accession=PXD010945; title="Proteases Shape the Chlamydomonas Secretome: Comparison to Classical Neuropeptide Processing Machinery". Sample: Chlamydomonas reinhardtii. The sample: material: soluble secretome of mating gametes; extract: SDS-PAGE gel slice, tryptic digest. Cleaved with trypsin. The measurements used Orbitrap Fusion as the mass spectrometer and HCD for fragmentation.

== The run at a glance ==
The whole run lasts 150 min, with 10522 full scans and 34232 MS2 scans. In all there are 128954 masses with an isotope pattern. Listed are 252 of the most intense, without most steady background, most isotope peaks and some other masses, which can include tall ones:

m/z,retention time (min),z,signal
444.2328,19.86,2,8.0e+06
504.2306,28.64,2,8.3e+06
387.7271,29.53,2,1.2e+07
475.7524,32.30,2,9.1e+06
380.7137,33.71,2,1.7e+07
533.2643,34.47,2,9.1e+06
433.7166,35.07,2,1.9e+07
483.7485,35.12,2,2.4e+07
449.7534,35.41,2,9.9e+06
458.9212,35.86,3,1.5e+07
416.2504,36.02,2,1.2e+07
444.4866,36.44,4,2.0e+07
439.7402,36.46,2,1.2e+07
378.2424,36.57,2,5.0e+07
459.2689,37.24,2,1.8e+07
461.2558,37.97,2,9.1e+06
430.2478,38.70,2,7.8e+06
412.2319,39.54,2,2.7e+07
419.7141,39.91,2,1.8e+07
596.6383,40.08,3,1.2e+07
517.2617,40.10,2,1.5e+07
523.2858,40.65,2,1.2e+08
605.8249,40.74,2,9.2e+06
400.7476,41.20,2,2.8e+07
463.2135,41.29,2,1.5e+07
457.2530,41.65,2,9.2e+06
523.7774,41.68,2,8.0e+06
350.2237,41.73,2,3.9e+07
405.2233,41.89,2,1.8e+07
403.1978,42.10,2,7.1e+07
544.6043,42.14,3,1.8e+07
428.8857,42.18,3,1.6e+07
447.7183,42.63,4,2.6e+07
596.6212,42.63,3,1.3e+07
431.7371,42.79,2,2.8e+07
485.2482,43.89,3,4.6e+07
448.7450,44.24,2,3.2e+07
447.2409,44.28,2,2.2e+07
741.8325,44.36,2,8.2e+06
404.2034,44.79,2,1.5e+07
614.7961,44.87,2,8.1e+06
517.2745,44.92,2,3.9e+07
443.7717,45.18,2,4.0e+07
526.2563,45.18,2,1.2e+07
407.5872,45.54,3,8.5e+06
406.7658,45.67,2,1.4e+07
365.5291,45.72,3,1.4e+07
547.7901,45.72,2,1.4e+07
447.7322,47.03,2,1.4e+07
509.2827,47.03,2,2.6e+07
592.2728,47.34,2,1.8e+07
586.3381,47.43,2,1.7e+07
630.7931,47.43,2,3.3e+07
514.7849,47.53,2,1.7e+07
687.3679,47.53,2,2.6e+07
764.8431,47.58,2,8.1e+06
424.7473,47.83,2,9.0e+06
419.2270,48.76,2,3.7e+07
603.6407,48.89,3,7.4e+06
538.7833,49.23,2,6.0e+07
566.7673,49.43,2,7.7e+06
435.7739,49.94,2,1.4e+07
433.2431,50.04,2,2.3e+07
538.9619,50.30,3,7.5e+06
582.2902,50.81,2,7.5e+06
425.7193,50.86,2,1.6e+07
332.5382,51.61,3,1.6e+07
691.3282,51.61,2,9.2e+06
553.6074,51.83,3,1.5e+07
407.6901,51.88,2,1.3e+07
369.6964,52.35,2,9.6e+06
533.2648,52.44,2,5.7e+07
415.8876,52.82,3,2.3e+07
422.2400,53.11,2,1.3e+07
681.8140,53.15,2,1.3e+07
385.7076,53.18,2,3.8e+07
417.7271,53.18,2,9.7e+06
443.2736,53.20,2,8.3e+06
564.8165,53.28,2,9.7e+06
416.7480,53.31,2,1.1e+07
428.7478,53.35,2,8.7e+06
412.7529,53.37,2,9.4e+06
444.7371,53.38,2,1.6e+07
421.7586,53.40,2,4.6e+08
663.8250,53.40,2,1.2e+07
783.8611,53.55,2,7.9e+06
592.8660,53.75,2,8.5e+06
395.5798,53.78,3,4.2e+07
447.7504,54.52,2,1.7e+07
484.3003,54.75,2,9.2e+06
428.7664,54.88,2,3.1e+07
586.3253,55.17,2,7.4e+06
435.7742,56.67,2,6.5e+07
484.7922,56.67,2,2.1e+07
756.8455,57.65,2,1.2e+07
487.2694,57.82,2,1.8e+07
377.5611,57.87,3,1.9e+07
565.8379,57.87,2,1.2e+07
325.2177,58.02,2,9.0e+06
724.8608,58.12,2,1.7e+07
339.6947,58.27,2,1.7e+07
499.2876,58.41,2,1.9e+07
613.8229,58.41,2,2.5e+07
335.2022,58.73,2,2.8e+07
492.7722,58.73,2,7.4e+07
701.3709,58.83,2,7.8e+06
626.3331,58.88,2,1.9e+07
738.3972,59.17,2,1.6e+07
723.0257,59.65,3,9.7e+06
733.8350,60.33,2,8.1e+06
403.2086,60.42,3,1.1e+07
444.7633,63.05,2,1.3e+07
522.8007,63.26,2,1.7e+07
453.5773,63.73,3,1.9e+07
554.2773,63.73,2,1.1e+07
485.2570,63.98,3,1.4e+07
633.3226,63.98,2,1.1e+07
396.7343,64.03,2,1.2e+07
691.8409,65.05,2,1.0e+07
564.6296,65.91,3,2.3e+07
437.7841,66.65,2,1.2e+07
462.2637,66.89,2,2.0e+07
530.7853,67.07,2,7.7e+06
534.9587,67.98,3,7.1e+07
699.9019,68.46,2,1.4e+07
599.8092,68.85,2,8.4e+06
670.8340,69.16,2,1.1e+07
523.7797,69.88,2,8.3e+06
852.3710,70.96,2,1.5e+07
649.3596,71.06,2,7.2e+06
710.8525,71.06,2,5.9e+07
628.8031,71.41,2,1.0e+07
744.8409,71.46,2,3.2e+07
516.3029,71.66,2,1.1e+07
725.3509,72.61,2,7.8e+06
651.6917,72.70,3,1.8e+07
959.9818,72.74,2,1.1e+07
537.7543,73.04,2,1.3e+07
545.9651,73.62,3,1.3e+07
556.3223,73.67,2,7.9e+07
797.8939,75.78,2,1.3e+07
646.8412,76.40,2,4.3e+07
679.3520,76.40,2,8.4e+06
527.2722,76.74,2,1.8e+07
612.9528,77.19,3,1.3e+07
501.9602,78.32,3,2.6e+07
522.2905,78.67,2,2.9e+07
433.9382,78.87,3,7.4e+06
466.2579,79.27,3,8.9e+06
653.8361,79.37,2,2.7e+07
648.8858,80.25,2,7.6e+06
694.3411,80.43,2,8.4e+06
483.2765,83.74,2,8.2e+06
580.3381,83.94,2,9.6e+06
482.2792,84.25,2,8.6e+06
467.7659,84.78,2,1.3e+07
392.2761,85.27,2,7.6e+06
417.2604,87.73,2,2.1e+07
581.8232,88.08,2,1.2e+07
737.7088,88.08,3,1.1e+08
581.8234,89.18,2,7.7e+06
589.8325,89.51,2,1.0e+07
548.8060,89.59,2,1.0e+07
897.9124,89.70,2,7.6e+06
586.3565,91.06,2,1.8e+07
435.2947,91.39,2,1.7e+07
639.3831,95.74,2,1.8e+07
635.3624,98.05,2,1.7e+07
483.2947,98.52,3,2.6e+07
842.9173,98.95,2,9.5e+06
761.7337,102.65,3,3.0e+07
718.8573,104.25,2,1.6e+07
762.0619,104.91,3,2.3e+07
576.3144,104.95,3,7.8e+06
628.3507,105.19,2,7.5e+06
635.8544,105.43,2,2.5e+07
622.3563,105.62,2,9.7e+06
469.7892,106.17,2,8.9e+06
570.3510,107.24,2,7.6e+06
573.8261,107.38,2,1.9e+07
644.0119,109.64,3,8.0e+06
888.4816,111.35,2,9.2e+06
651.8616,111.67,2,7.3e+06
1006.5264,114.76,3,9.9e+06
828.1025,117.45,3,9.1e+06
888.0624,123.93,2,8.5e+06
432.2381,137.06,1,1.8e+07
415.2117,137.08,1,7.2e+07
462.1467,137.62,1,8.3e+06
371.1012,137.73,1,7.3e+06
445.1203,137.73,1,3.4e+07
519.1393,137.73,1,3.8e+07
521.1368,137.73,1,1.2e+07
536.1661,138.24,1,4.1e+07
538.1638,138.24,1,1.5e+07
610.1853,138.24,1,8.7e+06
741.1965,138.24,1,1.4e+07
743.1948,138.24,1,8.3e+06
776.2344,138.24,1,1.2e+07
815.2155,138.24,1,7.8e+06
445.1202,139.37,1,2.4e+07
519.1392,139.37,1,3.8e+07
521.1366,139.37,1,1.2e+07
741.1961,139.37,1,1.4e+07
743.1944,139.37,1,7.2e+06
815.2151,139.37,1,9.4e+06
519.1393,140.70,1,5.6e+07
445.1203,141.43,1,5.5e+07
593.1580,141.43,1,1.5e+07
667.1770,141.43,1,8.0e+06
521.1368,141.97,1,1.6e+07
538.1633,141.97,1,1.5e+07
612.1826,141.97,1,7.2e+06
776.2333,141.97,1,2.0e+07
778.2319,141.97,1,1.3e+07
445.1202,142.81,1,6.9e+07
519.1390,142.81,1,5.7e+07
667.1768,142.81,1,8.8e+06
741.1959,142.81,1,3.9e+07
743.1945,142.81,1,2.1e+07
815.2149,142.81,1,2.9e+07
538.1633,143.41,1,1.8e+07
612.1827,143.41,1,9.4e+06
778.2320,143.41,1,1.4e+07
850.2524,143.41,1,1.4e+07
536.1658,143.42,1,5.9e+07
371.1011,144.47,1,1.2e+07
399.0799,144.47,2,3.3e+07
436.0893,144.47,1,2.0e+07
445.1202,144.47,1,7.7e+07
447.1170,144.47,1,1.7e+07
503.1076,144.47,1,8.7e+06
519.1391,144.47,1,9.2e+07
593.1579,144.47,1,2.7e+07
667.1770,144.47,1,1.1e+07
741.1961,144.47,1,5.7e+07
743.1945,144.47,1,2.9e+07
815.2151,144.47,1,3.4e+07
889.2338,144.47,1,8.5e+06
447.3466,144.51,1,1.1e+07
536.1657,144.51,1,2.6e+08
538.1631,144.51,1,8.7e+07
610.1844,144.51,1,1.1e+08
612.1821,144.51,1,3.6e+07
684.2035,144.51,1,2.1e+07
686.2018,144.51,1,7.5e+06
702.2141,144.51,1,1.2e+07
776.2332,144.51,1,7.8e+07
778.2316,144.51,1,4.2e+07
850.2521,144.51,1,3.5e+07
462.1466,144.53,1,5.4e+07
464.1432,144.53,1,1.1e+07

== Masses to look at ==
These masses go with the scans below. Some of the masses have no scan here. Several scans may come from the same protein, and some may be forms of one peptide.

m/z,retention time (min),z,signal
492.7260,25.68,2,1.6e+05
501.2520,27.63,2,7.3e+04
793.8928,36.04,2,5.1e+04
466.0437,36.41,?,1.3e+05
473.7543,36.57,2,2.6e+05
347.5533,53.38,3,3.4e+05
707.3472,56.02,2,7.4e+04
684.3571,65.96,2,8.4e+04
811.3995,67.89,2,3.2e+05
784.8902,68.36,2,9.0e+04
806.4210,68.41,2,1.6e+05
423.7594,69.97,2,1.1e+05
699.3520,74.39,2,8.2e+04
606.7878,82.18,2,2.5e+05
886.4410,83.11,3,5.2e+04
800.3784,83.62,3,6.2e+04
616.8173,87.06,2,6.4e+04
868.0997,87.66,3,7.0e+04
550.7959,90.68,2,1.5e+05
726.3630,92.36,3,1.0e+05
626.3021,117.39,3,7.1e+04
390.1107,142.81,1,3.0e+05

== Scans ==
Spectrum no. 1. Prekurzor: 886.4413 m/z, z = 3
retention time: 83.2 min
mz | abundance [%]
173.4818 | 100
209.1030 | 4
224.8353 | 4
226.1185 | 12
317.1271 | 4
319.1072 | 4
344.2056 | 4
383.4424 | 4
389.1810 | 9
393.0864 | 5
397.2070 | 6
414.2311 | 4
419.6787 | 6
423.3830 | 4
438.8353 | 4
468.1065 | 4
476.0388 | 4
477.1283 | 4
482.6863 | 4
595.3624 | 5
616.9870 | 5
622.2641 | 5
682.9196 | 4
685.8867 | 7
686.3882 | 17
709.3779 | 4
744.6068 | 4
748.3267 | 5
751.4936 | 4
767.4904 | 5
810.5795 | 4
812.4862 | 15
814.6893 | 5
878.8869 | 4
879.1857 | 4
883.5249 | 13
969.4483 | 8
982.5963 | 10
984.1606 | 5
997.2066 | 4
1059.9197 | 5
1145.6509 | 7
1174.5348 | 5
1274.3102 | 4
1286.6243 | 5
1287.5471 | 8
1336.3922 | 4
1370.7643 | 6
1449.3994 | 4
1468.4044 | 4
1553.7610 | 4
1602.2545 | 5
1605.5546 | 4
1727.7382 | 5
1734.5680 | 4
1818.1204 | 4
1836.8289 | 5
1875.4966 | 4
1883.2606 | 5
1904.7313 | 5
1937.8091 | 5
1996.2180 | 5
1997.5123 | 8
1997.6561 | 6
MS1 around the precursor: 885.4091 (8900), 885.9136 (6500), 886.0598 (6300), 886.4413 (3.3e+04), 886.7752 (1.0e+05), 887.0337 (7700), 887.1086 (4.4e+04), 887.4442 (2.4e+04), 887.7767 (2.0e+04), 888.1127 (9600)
Likeliest peptide: HAVN(+0.98)GM(+15.99)QTIC(+57.02)GTPQYVAPEVIVGAK
Confidence in the match: moderate
Other candidates: none found
Explained peaks:
b2	209.1030
internal C(+57.02)GT	319.1072
internal PQY	389.1810
internal VAPE	397.2070
b8-18^2	419.6787
y13^2	685.8867
y8	812.4862
b16-18^2	878.8869
y9	883.5249
b9	969.4483
y10	982.5963
y11	1145.6509
b12	1287.5471
y13	1370.7643

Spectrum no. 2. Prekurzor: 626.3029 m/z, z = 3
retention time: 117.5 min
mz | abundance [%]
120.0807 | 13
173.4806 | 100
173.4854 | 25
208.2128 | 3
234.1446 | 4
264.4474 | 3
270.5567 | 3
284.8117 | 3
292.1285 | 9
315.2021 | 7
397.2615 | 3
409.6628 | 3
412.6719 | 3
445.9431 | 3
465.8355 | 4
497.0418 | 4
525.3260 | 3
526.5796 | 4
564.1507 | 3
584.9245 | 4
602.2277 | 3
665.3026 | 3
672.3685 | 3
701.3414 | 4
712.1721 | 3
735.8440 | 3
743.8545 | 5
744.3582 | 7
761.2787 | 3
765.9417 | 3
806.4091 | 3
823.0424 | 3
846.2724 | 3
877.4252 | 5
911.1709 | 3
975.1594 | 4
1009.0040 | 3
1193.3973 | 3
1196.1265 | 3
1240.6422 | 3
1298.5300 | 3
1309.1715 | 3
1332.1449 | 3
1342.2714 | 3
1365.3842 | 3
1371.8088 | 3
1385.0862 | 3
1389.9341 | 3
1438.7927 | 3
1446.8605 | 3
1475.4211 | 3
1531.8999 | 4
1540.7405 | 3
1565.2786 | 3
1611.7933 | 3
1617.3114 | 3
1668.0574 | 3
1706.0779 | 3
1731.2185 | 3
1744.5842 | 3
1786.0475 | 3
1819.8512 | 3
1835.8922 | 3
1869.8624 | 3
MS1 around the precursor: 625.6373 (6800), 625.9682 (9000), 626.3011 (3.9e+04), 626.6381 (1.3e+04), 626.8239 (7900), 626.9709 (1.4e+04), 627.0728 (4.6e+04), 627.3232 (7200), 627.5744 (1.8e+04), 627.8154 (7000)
Likeliest peptide: unknown

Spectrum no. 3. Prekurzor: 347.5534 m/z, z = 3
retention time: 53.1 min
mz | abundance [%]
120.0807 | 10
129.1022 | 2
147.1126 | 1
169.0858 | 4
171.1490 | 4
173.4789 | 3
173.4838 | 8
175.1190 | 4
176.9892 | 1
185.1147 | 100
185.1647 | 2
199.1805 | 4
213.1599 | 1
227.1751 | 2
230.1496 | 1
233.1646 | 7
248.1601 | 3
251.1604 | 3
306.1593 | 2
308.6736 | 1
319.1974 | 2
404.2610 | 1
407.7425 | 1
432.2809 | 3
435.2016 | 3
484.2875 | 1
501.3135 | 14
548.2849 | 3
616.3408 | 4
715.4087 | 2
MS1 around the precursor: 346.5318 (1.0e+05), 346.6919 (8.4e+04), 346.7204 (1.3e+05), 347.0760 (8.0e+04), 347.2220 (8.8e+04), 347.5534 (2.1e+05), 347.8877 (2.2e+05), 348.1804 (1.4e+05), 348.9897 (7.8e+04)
Likeliest peptide: LLVVDPTKR
Confidence in the match: very strong
Other candidates: none found
Explained peaks:
y1	175.1190
a2	199.1805
b2	227.1751
y4^2	251.1604
y5^2	308.6736
y3	404.2610
y7^2	407.7425
y4-17	484.2875
y4	501.3135
y5	616.3408
y6	715.4087

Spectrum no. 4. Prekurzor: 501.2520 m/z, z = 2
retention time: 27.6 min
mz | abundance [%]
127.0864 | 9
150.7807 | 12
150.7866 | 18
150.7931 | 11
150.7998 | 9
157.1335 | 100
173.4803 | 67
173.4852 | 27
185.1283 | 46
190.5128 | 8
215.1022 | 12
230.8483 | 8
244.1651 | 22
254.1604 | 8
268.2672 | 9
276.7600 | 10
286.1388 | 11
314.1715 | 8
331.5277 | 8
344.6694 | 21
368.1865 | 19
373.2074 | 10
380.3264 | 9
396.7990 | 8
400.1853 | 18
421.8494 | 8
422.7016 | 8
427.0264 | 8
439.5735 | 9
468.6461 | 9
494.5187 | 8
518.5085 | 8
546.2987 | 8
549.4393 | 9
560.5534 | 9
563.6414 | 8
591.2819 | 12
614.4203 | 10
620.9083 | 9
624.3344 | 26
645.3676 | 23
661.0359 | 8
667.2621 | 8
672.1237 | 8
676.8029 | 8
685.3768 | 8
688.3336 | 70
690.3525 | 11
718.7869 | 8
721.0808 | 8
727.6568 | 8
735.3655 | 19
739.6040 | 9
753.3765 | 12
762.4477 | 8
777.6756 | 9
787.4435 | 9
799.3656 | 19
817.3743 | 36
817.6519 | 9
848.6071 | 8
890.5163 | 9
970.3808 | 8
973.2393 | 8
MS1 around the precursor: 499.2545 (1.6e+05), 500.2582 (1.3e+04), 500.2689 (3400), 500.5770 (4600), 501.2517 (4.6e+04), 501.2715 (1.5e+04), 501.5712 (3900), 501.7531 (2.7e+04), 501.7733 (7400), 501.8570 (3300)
Likeliest peptide: AIEPAM(+15.99)EPK
Confidence in the match: very strong
Other candidates: none found
Explained peaks:
a2	157.1335
b2	185.1283
y2	244.1651
b3	314.1715
y6^2	344.6694
y3	373.2074
y7-18^2	400.1853
y5	591.2819
y6-64	624.3344
y6	688.3336
y7-64	753.3765
y7-18	799.3656
y7	817.3743
Likely co-fragmented peptide: VDAAVATAQR [z=2] - b2 215.1022, b3 286.1388, y5 546.2987, y6 645.3676, y8 787.4435

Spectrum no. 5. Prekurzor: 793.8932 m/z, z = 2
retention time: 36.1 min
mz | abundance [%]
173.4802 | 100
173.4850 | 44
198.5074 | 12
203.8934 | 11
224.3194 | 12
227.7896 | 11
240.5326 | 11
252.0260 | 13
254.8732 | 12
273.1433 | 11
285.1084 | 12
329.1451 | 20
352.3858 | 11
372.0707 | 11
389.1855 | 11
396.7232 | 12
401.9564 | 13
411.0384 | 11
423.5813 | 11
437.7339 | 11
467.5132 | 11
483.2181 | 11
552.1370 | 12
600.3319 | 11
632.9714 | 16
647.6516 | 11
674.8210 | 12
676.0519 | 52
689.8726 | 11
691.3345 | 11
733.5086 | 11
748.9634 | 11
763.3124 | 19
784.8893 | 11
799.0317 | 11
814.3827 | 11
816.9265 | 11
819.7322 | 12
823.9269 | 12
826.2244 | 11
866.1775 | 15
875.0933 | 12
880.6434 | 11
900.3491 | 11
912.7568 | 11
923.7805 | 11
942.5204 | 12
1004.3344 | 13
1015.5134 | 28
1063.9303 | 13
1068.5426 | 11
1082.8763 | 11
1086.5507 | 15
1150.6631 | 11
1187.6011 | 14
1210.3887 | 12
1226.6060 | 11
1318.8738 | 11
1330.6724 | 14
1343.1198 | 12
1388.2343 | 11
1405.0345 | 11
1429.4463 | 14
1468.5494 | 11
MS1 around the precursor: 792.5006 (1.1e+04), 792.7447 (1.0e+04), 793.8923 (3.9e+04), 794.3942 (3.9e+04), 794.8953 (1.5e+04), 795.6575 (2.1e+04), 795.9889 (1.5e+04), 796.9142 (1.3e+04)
Likeliest peptide: (+42.01)-ASAGATAPTNVQNSQK
Confidence in the match: strong
Other candidates: none found
Explained peaks:
b4	329.1451
b6-18	483.2181
prec-18^2	784.8893
y9	1015.5134
y10-18	1068.5426
y10	1086.5507
y11	1187.6011

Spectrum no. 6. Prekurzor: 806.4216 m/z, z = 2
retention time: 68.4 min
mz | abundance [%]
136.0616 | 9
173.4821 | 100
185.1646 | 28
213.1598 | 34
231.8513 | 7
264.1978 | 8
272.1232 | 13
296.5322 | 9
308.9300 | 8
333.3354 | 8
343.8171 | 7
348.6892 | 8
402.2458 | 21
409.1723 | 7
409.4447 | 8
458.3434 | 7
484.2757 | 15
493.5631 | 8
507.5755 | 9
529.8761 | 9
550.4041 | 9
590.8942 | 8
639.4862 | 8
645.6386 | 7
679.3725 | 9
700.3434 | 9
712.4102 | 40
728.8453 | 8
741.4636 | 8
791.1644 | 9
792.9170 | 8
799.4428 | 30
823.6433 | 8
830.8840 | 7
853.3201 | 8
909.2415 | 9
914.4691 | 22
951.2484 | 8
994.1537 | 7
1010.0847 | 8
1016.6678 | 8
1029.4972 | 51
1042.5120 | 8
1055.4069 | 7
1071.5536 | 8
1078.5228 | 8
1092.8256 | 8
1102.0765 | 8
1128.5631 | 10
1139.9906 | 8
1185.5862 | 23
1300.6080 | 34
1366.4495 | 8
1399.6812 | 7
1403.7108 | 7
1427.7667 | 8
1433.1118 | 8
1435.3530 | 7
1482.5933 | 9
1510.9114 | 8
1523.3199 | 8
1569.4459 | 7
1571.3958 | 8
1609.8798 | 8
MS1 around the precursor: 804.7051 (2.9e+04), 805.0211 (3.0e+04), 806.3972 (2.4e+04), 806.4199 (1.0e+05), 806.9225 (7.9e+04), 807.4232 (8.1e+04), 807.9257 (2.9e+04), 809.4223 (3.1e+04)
Likeliest peptide: LVVDGVDDSPNVQVR
Confidence in the match: very strong
Other candidates: none found
Explained peaks:
a2	185.1646
b2	213.1598
internal VDG	272.1232
y3	402.2458
b5	484.2757
y13^2	700.3434
y6	712.4102
y7	799.4428
y8	914.4691
y9	1029.4972
y10	1128.5631
y11	1185.5862
y12	1300.6080
y13	1399.6812

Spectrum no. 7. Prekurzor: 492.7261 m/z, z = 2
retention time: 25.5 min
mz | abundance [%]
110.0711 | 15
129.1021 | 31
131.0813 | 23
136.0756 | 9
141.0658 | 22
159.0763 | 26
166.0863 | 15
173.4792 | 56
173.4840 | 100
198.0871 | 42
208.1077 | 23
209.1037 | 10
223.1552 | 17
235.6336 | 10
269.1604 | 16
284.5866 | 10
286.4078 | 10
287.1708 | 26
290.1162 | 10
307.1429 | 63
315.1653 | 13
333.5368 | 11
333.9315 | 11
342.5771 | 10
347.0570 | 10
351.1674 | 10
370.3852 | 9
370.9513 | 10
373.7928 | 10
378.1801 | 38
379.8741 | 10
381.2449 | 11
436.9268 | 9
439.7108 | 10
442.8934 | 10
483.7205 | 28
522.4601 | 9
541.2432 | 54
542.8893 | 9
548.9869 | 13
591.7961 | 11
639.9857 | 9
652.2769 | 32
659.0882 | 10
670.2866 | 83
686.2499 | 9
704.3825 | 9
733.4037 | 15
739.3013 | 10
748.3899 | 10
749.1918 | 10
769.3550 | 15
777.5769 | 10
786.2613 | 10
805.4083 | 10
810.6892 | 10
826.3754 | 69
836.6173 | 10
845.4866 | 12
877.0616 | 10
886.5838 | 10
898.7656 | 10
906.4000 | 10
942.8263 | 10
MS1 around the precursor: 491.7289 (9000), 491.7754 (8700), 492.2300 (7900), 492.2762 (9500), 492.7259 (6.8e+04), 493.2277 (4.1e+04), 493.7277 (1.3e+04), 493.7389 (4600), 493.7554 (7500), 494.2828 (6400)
Likeliest peptide: GTGVEYAC(+57.02)K
Confidence in the match: very strong
Other candidates: none found
Explained peaks:
y1-18	129.1021
a2	131.0813
imm(Y)	136.0756
b2-18	141.0658
b2	159.0763
b3-18	198.0871
a4	287.1708
y2-17	290.1162
y2	307.1429
b4	315.1653
y3	378.1801
prec-18^2	483.7205
y4	541.2432
y5-18	652.2769
y5	670.2866
y6	769.3550
y7	826.3754

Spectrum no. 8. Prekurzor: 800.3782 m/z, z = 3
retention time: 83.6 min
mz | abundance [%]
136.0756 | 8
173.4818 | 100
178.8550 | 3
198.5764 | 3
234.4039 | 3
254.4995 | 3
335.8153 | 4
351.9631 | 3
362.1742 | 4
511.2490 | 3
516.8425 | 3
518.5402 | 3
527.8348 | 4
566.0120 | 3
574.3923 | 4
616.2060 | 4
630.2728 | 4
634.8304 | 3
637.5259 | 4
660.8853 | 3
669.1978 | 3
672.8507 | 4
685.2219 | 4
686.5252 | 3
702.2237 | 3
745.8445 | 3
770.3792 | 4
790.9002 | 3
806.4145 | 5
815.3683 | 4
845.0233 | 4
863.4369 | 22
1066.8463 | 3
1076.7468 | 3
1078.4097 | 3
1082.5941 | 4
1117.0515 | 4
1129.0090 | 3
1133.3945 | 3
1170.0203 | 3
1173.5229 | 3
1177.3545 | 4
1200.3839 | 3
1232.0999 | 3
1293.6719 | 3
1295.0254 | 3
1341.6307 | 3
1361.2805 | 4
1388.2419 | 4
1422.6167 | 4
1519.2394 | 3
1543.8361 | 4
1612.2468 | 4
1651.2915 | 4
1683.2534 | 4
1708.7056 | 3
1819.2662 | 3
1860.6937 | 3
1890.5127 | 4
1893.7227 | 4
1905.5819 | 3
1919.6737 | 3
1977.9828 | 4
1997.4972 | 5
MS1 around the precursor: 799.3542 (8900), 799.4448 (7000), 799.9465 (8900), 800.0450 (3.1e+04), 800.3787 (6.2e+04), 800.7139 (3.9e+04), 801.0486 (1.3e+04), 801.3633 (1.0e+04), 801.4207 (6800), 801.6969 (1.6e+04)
Likeliest peptide: VAAQVDDGPC(+57.02)VM(+15.99)YIGGGGAGNFVK at M+1
Confidence in the match: weak
Other candidates: none found
Explained peaks:
imm(Y)	136.0756
y9	806.4145
y10	863.4369
b13	1422.6167

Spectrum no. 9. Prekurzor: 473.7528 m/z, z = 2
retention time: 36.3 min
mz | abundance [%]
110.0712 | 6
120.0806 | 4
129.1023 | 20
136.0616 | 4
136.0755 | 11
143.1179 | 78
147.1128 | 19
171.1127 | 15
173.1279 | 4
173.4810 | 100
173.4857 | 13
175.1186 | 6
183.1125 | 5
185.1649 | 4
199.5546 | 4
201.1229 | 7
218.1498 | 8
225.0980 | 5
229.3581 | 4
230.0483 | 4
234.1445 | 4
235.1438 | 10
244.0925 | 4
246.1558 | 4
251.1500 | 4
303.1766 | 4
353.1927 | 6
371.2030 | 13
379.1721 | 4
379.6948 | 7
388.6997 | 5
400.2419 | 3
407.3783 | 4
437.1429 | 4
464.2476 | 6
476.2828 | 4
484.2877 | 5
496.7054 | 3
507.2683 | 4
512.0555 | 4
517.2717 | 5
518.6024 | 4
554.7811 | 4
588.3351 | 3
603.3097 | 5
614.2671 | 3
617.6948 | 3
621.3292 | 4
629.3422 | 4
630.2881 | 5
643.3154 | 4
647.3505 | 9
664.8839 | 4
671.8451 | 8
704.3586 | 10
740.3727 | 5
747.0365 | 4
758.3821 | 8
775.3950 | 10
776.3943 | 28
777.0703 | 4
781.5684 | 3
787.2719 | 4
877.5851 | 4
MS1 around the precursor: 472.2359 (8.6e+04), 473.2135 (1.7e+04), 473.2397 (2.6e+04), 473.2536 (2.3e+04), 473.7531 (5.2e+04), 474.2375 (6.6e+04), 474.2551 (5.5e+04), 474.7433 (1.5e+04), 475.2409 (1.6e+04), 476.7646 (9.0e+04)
Likeliest peptide: GIEYLHSK
Confidence in the match: very strong
Other candidates: none found
Explained peaks:
imm(H)	110.0712
y1-18	129.1023
imm(Y)	136.0755
a2	143.1179
y1	147.1128
b2	171.1127
y2	234.1445
y3-18	353.1927
y3	371.2030
y6-18^2	379.6948
y6^2	388.6997
y4	484.2877
y5-18	629.3422
y5	647.3505
y6-18	758.3821
y6	776.3943

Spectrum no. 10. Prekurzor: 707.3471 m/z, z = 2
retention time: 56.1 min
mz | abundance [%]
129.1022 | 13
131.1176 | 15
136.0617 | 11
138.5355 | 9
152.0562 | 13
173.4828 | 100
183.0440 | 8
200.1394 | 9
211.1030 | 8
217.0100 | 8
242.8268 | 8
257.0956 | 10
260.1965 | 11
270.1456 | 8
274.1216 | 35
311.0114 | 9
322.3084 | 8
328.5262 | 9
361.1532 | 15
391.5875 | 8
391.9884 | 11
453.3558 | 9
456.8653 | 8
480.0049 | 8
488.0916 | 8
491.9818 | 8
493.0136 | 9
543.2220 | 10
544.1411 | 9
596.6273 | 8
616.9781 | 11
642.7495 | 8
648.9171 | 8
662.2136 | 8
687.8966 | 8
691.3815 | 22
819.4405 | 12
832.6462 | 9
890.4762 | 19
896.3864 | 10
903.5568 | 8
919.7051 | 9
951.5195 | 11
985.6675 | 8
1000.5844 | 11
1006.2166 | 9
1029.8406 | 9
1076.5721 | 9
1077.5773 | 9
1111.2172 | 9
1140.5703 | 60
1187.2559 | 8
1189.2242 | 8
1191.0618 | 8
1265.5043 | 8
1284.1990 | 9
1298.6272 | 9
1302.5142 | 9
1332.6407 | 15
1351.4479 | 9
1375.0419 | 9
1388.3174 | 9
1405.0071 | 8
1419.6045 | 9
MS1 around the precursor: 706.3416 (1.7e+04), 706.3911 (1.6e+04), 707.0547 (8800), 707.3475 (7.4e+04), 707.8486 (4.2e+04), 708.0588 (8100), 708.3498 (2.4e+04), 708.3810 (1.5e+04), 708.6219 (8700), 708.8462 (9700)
Likeliest peptide: IC(+57.02)SYAQGM(+15.99)NIIK
Confidence in the match: very strong
Other candidates: none found
Explained peaks:
y1-18	129.1022
y2	260.1965
b2	274.1216
b3	361.1532
y6	691.3815
y7	819.4405
y8	890.4762
y10-64	1076.5721
y10-64 isotope	1077.5773
y10	1140.5703

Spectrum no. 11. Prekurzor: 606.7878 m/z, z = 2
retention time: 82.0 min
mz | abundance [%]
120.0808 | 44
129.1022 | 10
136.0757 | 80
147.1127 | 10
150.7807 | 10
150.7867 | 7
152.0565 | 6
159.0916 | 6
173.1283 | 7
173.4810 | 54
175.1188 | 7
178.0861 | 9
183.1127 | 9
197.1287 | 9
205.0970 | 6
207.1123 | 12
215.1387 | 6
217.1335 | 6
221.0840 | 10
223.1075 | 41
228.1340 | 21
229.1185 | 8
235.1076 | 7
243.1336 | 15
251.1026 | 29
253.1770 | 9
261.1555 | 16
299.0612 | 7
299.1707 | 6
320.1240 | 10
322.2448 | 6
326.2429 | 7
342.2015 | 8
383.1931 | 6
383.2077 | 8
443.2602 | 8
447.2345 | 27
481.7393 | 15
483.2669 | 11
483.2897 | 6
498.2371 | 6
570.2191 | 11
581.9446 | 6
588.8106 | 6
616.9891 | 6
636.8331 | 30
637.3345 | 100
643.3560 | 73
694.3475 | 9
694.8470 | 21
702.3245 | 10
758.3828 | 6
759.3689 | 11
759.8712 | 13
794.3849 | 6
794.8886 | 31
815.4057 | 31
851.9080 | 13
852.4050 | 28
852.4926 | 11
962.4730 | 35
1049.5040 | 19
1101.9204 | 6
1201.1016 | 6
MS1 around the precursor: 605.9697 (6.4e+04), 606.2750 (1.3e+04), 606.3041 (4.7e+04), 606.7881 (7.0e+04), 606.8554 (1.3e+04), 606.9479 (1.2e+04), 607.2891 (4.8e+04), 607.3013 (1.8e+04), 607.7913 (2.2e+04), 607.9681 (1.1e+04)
Likeliest peptide: YSFGDPVWNK
Confidence in the match: very strong
Other candidates: none found
Explained peaks:
imm(F)	120.0808
y1-18	129.1022
imm(Y)	136.0757
y1	147.1127
imm(W)	159.0916
internal PV	197.1287
internal FG	205.0970
internal SF-28	207.1123
a2	223.1075
internal SF	235.1076
b2	251.1026
y2	261.1555
internal FGD	320.1240
internal PVW	383.2077
y3	447.2345
y8^2	481.7393
internal DPVW	498.2371
b5	570.2191
y5	643.3560
y6	758.3828
y7	815.4057
y8	962.4730
y9	1049.5040

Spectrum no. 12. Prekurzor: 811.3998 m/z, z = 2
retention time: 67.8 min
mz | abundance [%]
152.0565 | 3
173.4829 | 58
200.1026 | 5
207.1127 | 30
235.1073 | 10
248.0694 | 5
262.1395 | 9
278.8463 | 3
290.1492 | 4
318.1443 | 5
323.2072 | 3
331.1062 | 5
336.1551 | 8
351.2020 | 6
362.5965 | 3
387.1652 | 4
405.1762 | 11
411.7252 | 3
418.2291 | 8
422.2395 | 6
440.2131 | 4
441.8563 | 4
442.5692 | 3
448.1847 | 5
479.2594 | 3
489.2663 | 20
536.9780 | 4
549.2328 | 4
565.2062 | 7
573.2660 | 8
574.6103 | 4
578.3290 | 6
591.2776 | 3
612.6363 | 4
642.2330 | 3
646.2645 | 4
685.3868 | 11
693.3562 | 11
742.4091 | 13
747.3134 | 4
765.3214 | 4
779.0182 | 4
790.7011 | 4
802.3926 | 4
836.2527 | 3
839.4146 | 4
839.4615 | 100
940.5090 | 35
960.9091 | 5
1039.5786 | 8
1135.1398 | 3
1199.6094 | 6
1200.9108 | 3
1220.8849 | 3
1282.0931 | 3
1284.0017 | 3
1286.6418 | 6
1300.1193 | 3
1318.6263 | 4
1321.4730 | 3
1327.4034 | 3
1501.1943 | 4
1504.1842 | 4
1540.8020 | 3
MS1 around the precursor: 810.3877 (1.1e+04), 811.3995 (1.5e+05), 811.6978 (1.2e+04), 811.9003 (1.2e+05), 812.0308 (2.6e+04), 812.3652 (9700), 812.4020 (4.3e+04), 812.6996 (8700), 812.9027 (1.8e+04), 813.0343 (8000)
Likeliest peptide: SFTSC(+57.02)VTPGPVAGVDK
Confidence in the match: very strong
Other candidates: none found
Explained peaks:
a2	207.1127
b2	235.1073
internal SC(+57.02)	248.0694
y2	262.1395
b3-18	318.1443
b3	336.1551
internal PGPV	351.2020
b4-18	405.1762
y9-17^2	411.7252
y4	418.2291
internal PGPVA	422.2395
internal TSC(+57.02)V	448.1847
internal PGPVAG	479.2594
y5	489.2663
b5-18	565.2062
y7	685.3868
y8	742.4091
b7-18	765.3214
prec-18^2	802.3926
y9	839.4615
y10	940.5090
y11	1039.5786
y12	1199.6094
y13	1286.6418

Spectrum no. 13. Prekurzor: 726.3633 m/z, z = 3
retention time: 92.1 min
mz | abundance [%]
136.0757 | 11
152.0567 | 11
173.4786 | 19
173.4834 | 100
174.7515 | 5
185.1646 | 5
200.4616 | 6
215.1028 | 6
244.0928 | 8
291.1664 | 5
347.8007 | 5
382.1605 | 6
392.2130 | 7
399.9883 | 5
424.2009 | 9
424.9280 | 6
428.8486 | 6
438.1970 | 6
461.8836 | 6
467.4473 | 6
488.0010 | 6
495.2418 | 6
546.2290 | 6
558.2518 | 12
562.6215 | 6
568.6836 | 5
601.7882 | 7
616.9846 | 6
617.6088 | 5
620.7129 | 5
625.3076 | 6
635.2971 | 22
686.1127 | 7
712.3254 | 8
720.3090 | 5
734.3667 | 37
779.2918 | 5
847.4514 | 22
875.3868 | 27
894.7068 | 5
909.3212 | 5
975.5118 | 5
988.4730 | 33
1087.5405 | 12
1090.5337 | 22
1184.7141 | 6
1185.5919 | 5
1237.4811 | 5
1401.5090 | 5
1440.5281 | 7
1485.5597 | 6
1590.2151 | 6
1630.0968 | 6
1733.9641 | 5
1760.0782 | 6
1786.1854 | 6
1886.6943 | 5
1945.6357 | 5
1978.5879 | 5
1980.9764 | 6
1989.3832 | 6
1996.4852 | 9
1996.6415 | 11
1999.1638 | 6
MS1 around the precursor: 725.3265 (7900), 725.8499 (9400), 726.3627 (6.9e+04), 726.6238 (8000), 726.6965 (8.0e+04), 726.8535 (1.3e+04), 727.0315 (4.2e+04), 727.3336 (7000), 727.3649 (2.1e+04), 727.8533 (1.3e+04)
Likeliest peptide: KDDQAPGYLVDQIVDQTGSK
Confidence in the match: very strong
Other candidates: none found
Explained peaks:
imm(Y)	136.0757
y3	291.1664
y4	392.2130
b8^2	438.1970
b5	558.2518
b11^2	601.7882
y6	635.2971
b7	712.3254
y7	734.3667
y8	847.4514
b8	875.3868
y9	975.5118
b9	988.4730
b10	1087.5405
y10	1090.5337

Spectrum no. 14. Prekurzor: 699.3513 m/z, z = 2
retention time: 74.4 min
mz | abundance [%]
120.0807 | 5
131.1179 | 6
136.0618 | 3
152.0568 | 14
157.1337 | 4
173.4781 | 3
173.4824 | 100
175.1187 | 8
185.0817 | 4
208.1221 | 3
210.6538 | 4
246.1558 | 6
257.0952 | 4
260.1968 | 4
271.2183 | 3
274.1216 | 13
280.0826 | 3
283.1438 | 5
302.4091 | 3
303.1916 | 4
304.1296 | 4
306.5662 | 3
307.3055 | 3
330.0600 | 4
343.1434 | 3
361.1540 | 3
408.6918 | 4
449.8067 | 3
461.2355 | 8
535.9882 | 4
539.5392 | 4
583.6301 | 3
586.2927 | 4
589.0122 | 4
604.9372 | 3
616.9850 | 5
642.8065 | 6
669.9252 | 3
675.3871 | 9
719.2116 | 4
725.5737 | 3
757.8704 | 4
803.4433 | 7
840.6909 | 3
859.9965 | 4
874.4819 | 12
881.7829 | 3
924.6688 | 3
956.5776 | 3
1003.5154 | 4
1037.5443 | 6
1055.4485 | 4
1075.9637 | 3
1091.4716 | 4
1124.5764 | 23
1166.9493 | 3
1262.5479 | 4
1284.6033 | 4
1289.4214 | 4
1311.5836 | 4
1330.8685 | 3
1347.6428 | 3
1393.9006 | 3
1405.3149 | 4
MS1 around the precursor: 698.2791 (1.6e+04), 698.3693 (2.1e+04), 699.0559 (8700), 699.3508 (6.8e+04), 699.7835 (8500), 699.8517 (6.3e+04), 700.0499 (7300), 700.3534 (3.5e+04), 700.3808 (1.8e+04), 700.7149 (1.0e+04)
Compared with scan 10, this peptide measures about 15.99 Da lighter. Recurring here: scan 10's b2, b3 and y2. Shifted by that mass: scan 10's y6 to 675.3871, y7 to 803.4433, y8 to 874.4819, y10 to 1124.5764.
Likeliest peptide: IC(+57.02)SYAQGMNIIK
Confidence in the match: very strong
Other candidates: none found
Explained peaks:
y2	260.1968
b2	274.1216
b3-18	343.1434
b3	361.1540
y11^2	642.8065
y6	675.3871
y7	803.4433
y8	874.4819
y9	1037.5443
y10	1124.5764
y11	1284.6033

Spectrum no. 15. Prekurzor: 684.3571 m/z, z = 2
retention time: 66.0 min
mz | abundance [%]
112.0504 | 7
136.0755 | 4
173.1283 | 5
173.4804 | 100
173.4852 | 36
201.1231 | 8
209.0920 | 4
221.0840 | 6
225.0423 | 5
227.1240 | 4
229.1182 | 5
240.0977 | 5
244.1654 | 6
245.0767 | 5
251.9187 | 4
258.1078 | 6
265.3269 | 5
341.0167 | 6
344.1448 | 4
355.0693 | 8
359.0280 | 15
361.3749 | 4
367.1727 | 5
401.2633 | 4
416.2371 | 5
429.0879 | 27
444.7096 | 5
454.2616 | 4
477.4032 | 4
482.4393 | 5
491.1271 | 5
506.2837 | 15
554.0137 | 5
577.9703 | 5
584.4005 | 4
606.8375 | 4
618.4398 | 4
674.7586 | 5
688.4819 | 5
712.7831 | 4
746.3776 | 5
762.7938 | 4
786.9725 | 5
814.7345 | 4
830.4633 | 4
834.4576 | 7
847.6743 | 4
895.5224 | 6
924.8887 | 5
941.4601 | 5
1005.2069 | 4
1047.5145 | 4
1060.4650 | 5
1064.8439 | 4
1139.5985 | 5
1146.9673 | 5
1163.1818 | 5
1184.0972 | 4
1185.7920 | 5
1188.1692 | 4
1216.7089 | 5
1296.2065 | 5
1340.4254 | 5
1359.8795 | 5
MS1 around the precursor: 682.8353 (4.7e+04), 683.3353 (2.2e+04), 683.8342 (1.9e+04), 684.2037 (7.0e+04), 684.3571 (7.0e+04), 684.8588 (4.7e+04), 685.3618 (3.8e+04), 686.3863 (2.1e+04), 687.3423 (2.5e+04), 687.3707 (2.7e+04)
Likeliest peptide: VEDEPVVNEIPK
Confidence in the match: strong
Other candidates: none found
Explained peaks:
a2	201.1231
b2	229.1182
y2	244.1654
b3	344.1448
y8	895.5224
y10	1139.5985

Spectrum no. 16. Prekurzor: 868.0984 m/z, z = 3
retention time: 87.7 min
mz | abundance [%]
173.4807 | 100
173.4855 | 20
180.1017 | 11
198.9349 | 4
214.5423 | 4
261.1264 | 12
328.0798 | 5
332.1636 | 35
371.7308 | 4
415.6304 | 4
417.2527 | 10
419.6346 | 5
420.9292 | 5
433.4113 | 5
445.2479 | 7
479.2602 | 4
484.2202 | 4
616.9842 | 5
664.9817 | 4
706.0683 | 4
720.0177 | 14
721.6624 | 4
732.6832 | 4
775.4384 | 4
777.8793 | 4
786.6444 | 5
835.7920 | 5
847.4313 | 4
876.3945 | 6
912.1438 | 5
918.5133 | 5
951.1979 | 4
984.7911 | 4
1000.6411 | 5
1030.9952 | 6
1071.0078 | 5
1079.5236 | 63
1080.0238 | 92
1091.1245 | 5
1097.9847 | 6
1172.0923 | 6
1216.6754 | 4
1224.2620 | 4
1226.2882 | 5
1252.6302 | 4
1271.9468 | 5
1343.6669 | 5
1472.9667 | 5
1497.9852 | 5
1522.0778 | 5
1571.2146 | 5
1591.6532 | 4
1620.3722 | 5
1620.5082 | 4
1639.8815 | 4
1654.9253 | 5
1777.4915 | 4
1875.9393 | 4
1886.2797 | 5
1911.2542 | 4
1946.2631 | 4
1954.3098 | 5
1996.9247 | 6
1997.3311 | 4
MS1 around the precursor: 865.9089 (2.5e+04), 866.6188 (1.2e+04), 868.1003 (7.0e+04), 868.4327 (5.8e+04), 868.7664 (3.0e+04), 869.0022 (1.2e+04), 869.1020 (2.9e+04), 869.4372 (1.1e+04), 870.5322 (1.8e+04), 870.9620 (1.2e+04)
Likeliest peptide: IM(+15.99)ALPPVGQEVGENENTREDIFK
Confidence in the match: weak
Other candidates: none found
Explained peaks:
b2	261.1264
b3	332.1636
a4	417.2527
b4	445.2479
internal PPVGQ	479.2602
y18^2	1030.9952
y19-17^2	1071.0078
y19^2	1079.5236
y19^2 isotope	1080.0238

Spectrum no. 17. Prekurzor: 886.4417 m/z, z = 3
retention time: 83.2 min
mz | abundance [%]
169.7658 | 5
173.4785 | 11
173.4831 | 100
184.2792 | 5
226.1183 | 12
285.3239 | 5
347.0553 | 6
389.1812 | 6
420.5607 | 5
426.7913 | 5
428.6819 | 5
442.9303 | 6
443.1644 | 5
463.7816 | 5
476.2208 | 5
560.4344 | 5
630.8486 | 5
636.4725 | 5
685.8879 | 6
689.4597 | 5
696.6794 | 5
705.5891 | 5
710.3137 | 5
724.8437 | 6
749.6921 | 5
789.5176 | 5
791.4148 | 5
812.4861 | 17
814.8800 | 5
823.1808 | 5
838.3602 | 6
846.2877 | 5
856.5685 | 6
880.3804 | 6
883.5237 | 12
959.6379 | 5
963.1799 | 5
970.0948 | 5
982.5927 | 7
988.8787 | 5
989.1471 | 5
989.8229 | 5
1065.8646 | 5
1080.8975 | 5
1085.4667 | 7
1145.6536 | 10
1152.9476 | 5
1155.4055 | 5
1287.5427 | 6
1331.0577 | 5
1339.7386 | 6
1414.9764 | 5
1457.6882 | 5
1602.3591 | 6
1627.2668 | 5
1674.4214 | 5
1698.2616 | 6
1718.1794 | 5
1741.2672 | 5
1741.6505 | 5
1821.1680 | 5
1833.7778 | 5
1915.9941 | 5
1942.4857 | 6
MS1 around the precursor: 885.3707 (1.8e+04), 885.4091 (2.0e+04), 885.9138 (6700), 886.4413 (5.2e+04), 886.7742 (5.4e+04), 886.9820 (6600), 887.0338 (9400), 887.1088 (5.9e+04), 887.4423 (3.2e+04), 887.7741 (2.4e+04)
Likeliest peptide: HAVN(+0.98)GM(+15.99)QTIC(+57.02)GTPQYVAPEVIVGAK
Confidence in the match: moderate
Other candidates: none found
Explained peaks:
b8^2	428.6819
b9-18^2	476.2208
y13^2	685.8879
y8	812.4861
b15^2	838.3602
y9	883.5237
y10	982.5927
y11	1145.6536
b12	1287.5427

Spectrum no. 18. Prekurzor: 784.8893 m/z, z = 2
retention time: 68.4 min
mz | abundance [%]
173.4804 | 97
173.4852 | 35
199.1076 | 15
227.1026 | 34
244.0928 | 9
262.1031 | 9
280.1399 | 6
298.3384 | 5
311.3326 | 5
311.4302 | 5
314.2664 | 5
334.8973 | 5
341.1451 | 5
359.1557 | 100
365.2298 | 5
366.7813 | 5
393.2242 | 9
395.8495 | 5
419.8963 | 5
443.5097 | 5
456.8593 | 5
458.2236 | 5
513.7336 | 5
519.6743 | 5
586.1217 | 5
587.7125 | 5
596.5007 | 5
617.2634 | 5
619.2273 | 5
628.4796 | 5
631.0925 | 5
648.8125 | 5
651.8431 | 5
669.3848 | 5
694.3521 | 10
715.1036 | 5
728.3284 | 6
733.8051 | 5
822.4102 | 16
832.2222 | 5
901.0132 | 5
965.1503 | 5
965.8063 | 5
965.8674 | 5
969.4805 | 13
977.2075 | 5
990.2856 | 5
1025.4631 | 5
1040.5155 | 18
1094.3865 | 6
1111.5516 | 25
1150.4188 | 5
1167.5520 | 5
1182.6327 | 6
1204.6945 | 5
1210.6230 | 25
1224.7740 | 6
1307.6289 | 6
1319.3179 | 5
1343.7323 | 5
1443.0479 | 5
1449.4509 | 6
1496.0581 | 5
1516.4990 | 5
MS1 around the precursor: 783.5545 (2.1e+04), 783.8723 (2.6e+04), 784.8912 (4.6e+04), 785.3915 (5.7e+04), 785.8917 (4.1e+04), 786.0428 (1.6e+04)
Likeliest peptide: AAHITAEQFAAVPEN
Confidence in the match: very strong
Other candidates: none found
Explained peaks:
y2-18	244.0928
y2	262.1031
b3	280.1399
y3-18	341.1451
y3	359.1557
a4	365.2298
b4	393.2242
y4	458.2236
b7	694.3521
b8	822.4102
b9	969.4805
b10	1040.5155
b11	1111.5516
a12	1182.6327
b12	1210.6230

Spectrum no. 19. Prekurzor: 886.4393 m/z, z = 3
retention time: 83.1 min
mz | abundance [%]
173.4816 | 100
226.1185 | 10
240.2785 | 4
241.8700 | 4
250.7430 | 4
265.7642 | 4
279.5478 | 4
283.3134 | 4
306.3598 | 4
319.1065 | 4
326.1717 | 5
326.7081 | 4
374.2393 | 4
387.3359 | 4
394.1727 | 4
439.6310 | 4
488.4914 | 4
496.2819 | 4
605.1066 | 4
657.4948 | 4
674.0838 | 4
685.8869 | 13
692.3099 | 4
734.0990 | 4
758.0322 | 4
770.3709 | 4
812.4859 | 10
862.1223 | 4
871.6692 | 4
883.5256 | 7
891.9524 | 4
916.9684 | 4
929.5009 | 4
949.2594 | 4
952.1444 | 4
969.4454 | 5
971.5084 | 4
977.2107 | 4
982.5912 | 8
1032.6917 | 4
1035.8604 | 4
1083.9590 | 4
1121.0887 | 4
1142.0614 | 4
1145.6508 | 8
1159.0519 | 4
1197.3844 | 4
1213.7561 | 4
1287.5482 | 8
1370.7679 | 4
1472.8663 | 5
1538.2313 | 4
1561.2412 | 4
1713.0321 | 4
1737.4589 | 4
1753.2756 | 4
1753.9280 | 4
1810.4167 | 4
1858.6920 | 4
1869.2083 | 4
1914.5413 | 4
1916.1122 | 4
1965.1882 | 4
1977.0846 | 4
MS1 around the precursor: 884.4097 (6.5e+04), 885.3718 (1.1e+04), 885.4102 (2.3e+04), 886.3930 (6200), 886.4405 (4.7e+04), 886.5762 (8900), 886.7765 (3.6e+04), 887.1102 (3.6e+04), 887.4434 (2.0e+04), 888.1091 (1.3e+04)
Likeliest peptide: HAVN(+0.98)GM(+15.99)QTIC(+57.02)GTPQYVAPEVIVGAK
Confidence in the match: strong
Other candidates: HAVNGM(+15.99)Q(+0.98)TIC(+57.02)GTPQYVAPEVIVGAK (very weak)
Explained peaks, assuming the first:
y4	374.2393
y13^2	685.8869
y8	812.4859
y9	883.5256
b9	969.4454
y10	982.5912
y11	1145.6508
b12	1287.5482
y13	1370.7679

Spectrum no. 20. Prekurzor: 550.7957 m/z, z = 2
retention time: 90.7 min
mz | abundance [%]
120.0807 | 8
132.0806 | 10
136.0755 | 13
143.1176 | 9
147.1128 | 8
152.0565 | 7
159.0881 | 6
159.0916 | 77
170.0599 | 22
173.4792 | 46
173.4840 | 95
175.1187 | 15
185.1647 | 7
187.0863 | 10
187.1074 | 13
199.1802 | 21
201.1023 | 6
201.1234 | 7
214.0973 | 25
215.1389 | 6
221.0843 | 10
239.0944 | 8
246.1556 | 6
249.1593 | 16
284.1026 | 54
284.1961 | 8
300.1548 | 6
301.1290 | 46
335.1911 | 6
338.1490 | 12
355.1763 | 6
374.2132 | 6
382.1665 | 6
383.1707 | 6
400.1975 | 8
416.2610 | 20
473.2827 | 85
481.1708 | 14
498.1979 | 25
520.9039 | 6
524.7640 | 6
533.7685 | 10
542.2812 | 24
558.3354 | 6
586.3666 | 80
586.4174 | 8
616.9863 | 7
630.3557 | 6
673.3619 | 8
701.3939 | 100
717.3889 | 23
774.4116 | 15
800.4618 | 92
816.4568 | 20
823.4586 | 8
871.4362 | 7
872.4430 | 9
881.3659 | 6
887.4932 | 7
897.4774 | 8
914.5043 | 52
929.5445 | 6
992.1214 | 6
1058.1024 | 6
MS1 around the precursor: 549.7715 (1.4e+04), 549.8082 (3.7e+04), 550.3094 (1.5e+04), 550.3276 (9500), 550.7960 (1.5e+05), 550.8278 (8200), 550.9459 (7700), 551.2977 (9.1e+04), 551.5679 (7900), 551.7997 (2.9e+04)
Likeliest peptide: WNVDLGGLAR
Confidence in the match: very strong
Other candidates: none found
Explained peaks:
imm(W)	159.0916
y1	175.1187
y2	246.1556
b2-17	284.1026
b2	301.1290
b3-17	383.1707
b3	400.1975
y4	416.2610
y5	473.2827
b4-17	498.1979
prec-17^2	542.2812
y6	586.3666
y7	701.3939
y8	800.4618
y9-17	897.4774
y9	914.5043

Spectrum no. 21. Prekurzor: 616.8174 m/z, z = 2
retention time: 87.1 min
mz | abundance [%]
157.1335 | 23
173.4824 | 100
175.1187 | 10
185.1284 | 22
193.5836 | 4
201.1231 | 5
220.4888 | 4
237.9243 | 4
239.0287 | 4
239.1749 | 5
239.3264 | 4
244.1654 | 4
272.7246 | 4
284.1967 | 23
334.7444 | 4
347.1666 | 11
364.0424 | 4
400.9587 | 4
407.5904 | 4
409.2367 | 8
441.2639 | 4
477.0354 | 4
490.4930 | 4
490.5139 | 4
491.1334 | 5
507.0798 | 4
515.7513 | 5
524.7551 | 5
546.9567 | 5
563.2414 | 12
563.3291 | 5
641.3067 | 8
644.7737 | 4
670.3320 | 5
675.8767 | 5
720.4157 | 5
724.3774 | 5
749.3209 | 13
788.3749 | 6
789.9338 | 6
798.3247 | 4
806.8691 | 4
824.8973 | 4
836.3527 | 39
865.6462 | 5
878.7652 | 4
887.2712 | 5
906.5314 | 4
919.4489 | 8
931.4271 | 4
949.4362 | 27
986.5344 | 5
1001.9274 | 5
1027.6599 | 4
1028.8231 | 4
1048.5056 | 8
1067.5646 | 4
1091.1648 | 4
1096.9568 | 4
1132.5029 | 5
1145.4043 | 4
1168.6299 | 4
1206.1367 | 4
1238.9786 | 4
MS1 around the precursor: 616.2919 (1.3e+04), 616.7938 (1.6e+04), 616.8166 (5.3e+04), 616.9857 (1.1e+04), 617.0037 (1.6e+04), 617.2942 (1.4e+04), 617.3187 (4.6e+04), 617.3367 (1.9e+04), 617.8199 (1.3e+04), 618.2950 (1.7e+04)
Likeliest peptide: ALVLSWTDGDR
Confidence in the match: very strong
Other candidates: none found
Explained peaks:
a2	157.1335
y1	175.1187
b2	185.1284
b3	284.1967
y3	347.1666
y9-18^2	515.7513
y9^2	524.7551
y5	563.2414
y6	749.3209
y7	836.3527
y8-18	931.4271
y8	949.4362
y9	1048.5056

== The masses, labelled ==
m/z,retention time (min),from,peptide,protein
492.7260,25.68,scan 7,GTGVEYAC(+57.02)K,Gliding motility related CaM kinase (Q6V8K6)
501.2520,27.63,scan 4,AIEPAM(+15.99)EPK,Gliding motility related CaM kinase (Q6V8K6)
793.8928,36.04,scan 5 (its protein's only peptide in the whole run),(+42.01)-ASAGATAPTNVQNSQK,Uncharacterized protein (A8IS88) (rests on one peptide)
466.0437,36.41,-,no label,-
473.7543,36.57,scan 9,GIEYLHSK,Gliding motility related CaM kinase (Q6V8K6)
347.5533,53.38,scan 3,LLVVDPTKR,Gliding motility related CaM kinase (Q6V8K6)
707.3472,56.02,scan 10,IC(+57.02)SYAQGM(+15.99)NIIK,"6-phosphogluconate dehydrogenase, decarboxylating (A8J5F7)"
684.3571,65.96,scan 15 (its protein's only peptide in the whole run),VEDEPVVNEIPK,Survival of motor neuron-related-splicing factor 30 (A0A2K3E2P1) (rests on one peptide)
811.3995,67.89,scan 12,SFTSC(+57.02)VTPGPVAGVDK,"6-phosphogluconate dehydrogenase, decarboxylating (A8J5F7)"
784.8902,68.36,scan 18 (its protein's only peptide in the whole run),AAHITAEQFAAVPEN,RRM domain-containing protein (A0A2K3CSA5) (rests on one peptide)
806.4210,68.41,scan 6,LVVDGVDDSPNVQVR,CBM20 domain-containing protein (A0A2K3DFZ3)
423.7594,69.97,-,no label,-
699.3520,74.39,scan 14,IC(+57.02)SYAQGMNIIK,"6-phosphogluconate dehydrogenase, decarboxylating (A8J5F7)"
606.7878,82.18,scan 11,YSFGDPVWNK,Gliding motility related CaM kinase (Q6V8K6)
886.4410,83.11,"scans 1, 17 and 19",HAVN(+0.98)GM(+15.99)QTIC(+57.02)GTPQYVAPEVIVGAK,Gliding motility related CaM kinase (Q6V8K6)
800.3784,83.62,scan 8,VAAQVDDGPC(+57.02)VM(+15.99)YIGGGGAGNFVK at M+1 (uncertain),"6-phosphogluconate dehydrogenase, decarboxylating (A8J5F7), if the peptide is right"
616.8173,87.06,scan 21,ALVLSWTDGDR,CBM20 domain-containing protein (A0A2K3DFZ3)
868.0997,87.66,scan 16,IM(+15.99)ALPPVGQEVGENENTREDIFK (uncertain),"Gliding motility related CaM kinase (Q6V8K6), if the peptide is right"
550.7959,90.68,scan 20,WNVDLGGLAR,"6-phosphogluconate dehydrogenase, decarboxylating (A8J5F7)"
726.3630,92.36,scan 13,KDDQAPGYLVDQIVDQTGSK,"6-phosphogluconate dehydrogenase, decarboxylating (A8J5F7)"
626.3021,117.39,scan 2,no label,-
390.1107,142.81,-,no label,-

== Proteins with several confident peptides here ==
- Scans 3, 4, 7, 9, 11 and 19: 6 peptides of Gliding motility related CaM kinase (CHLRE_16g665364v5, Q6V8K6). These scans cover residues 138-146, 207-215, 301-308, 341-365, 409-418 and 430-438 of its 465 residues. Scans 1, 16 and 17 may belong here too.
- Scans 6 and 21: 2 peptides of CBM20 domain-containing protein (CHLRE_09g415600v5, A0A2K3DFZ3). These scans cover residues 106-120 and 150-160 of its 443 residues.
- Scans 10, 12, 13, 14 and 20: 4 peptides of 6-phosphogluconate dehydrogenase, decarboxylating (CHLRE_12g526800v5, A8J5F7). These scans cover residues 321-340, 382-397, 413-424 and 432-441 of its 566 residues. Scan 8 may belong here too.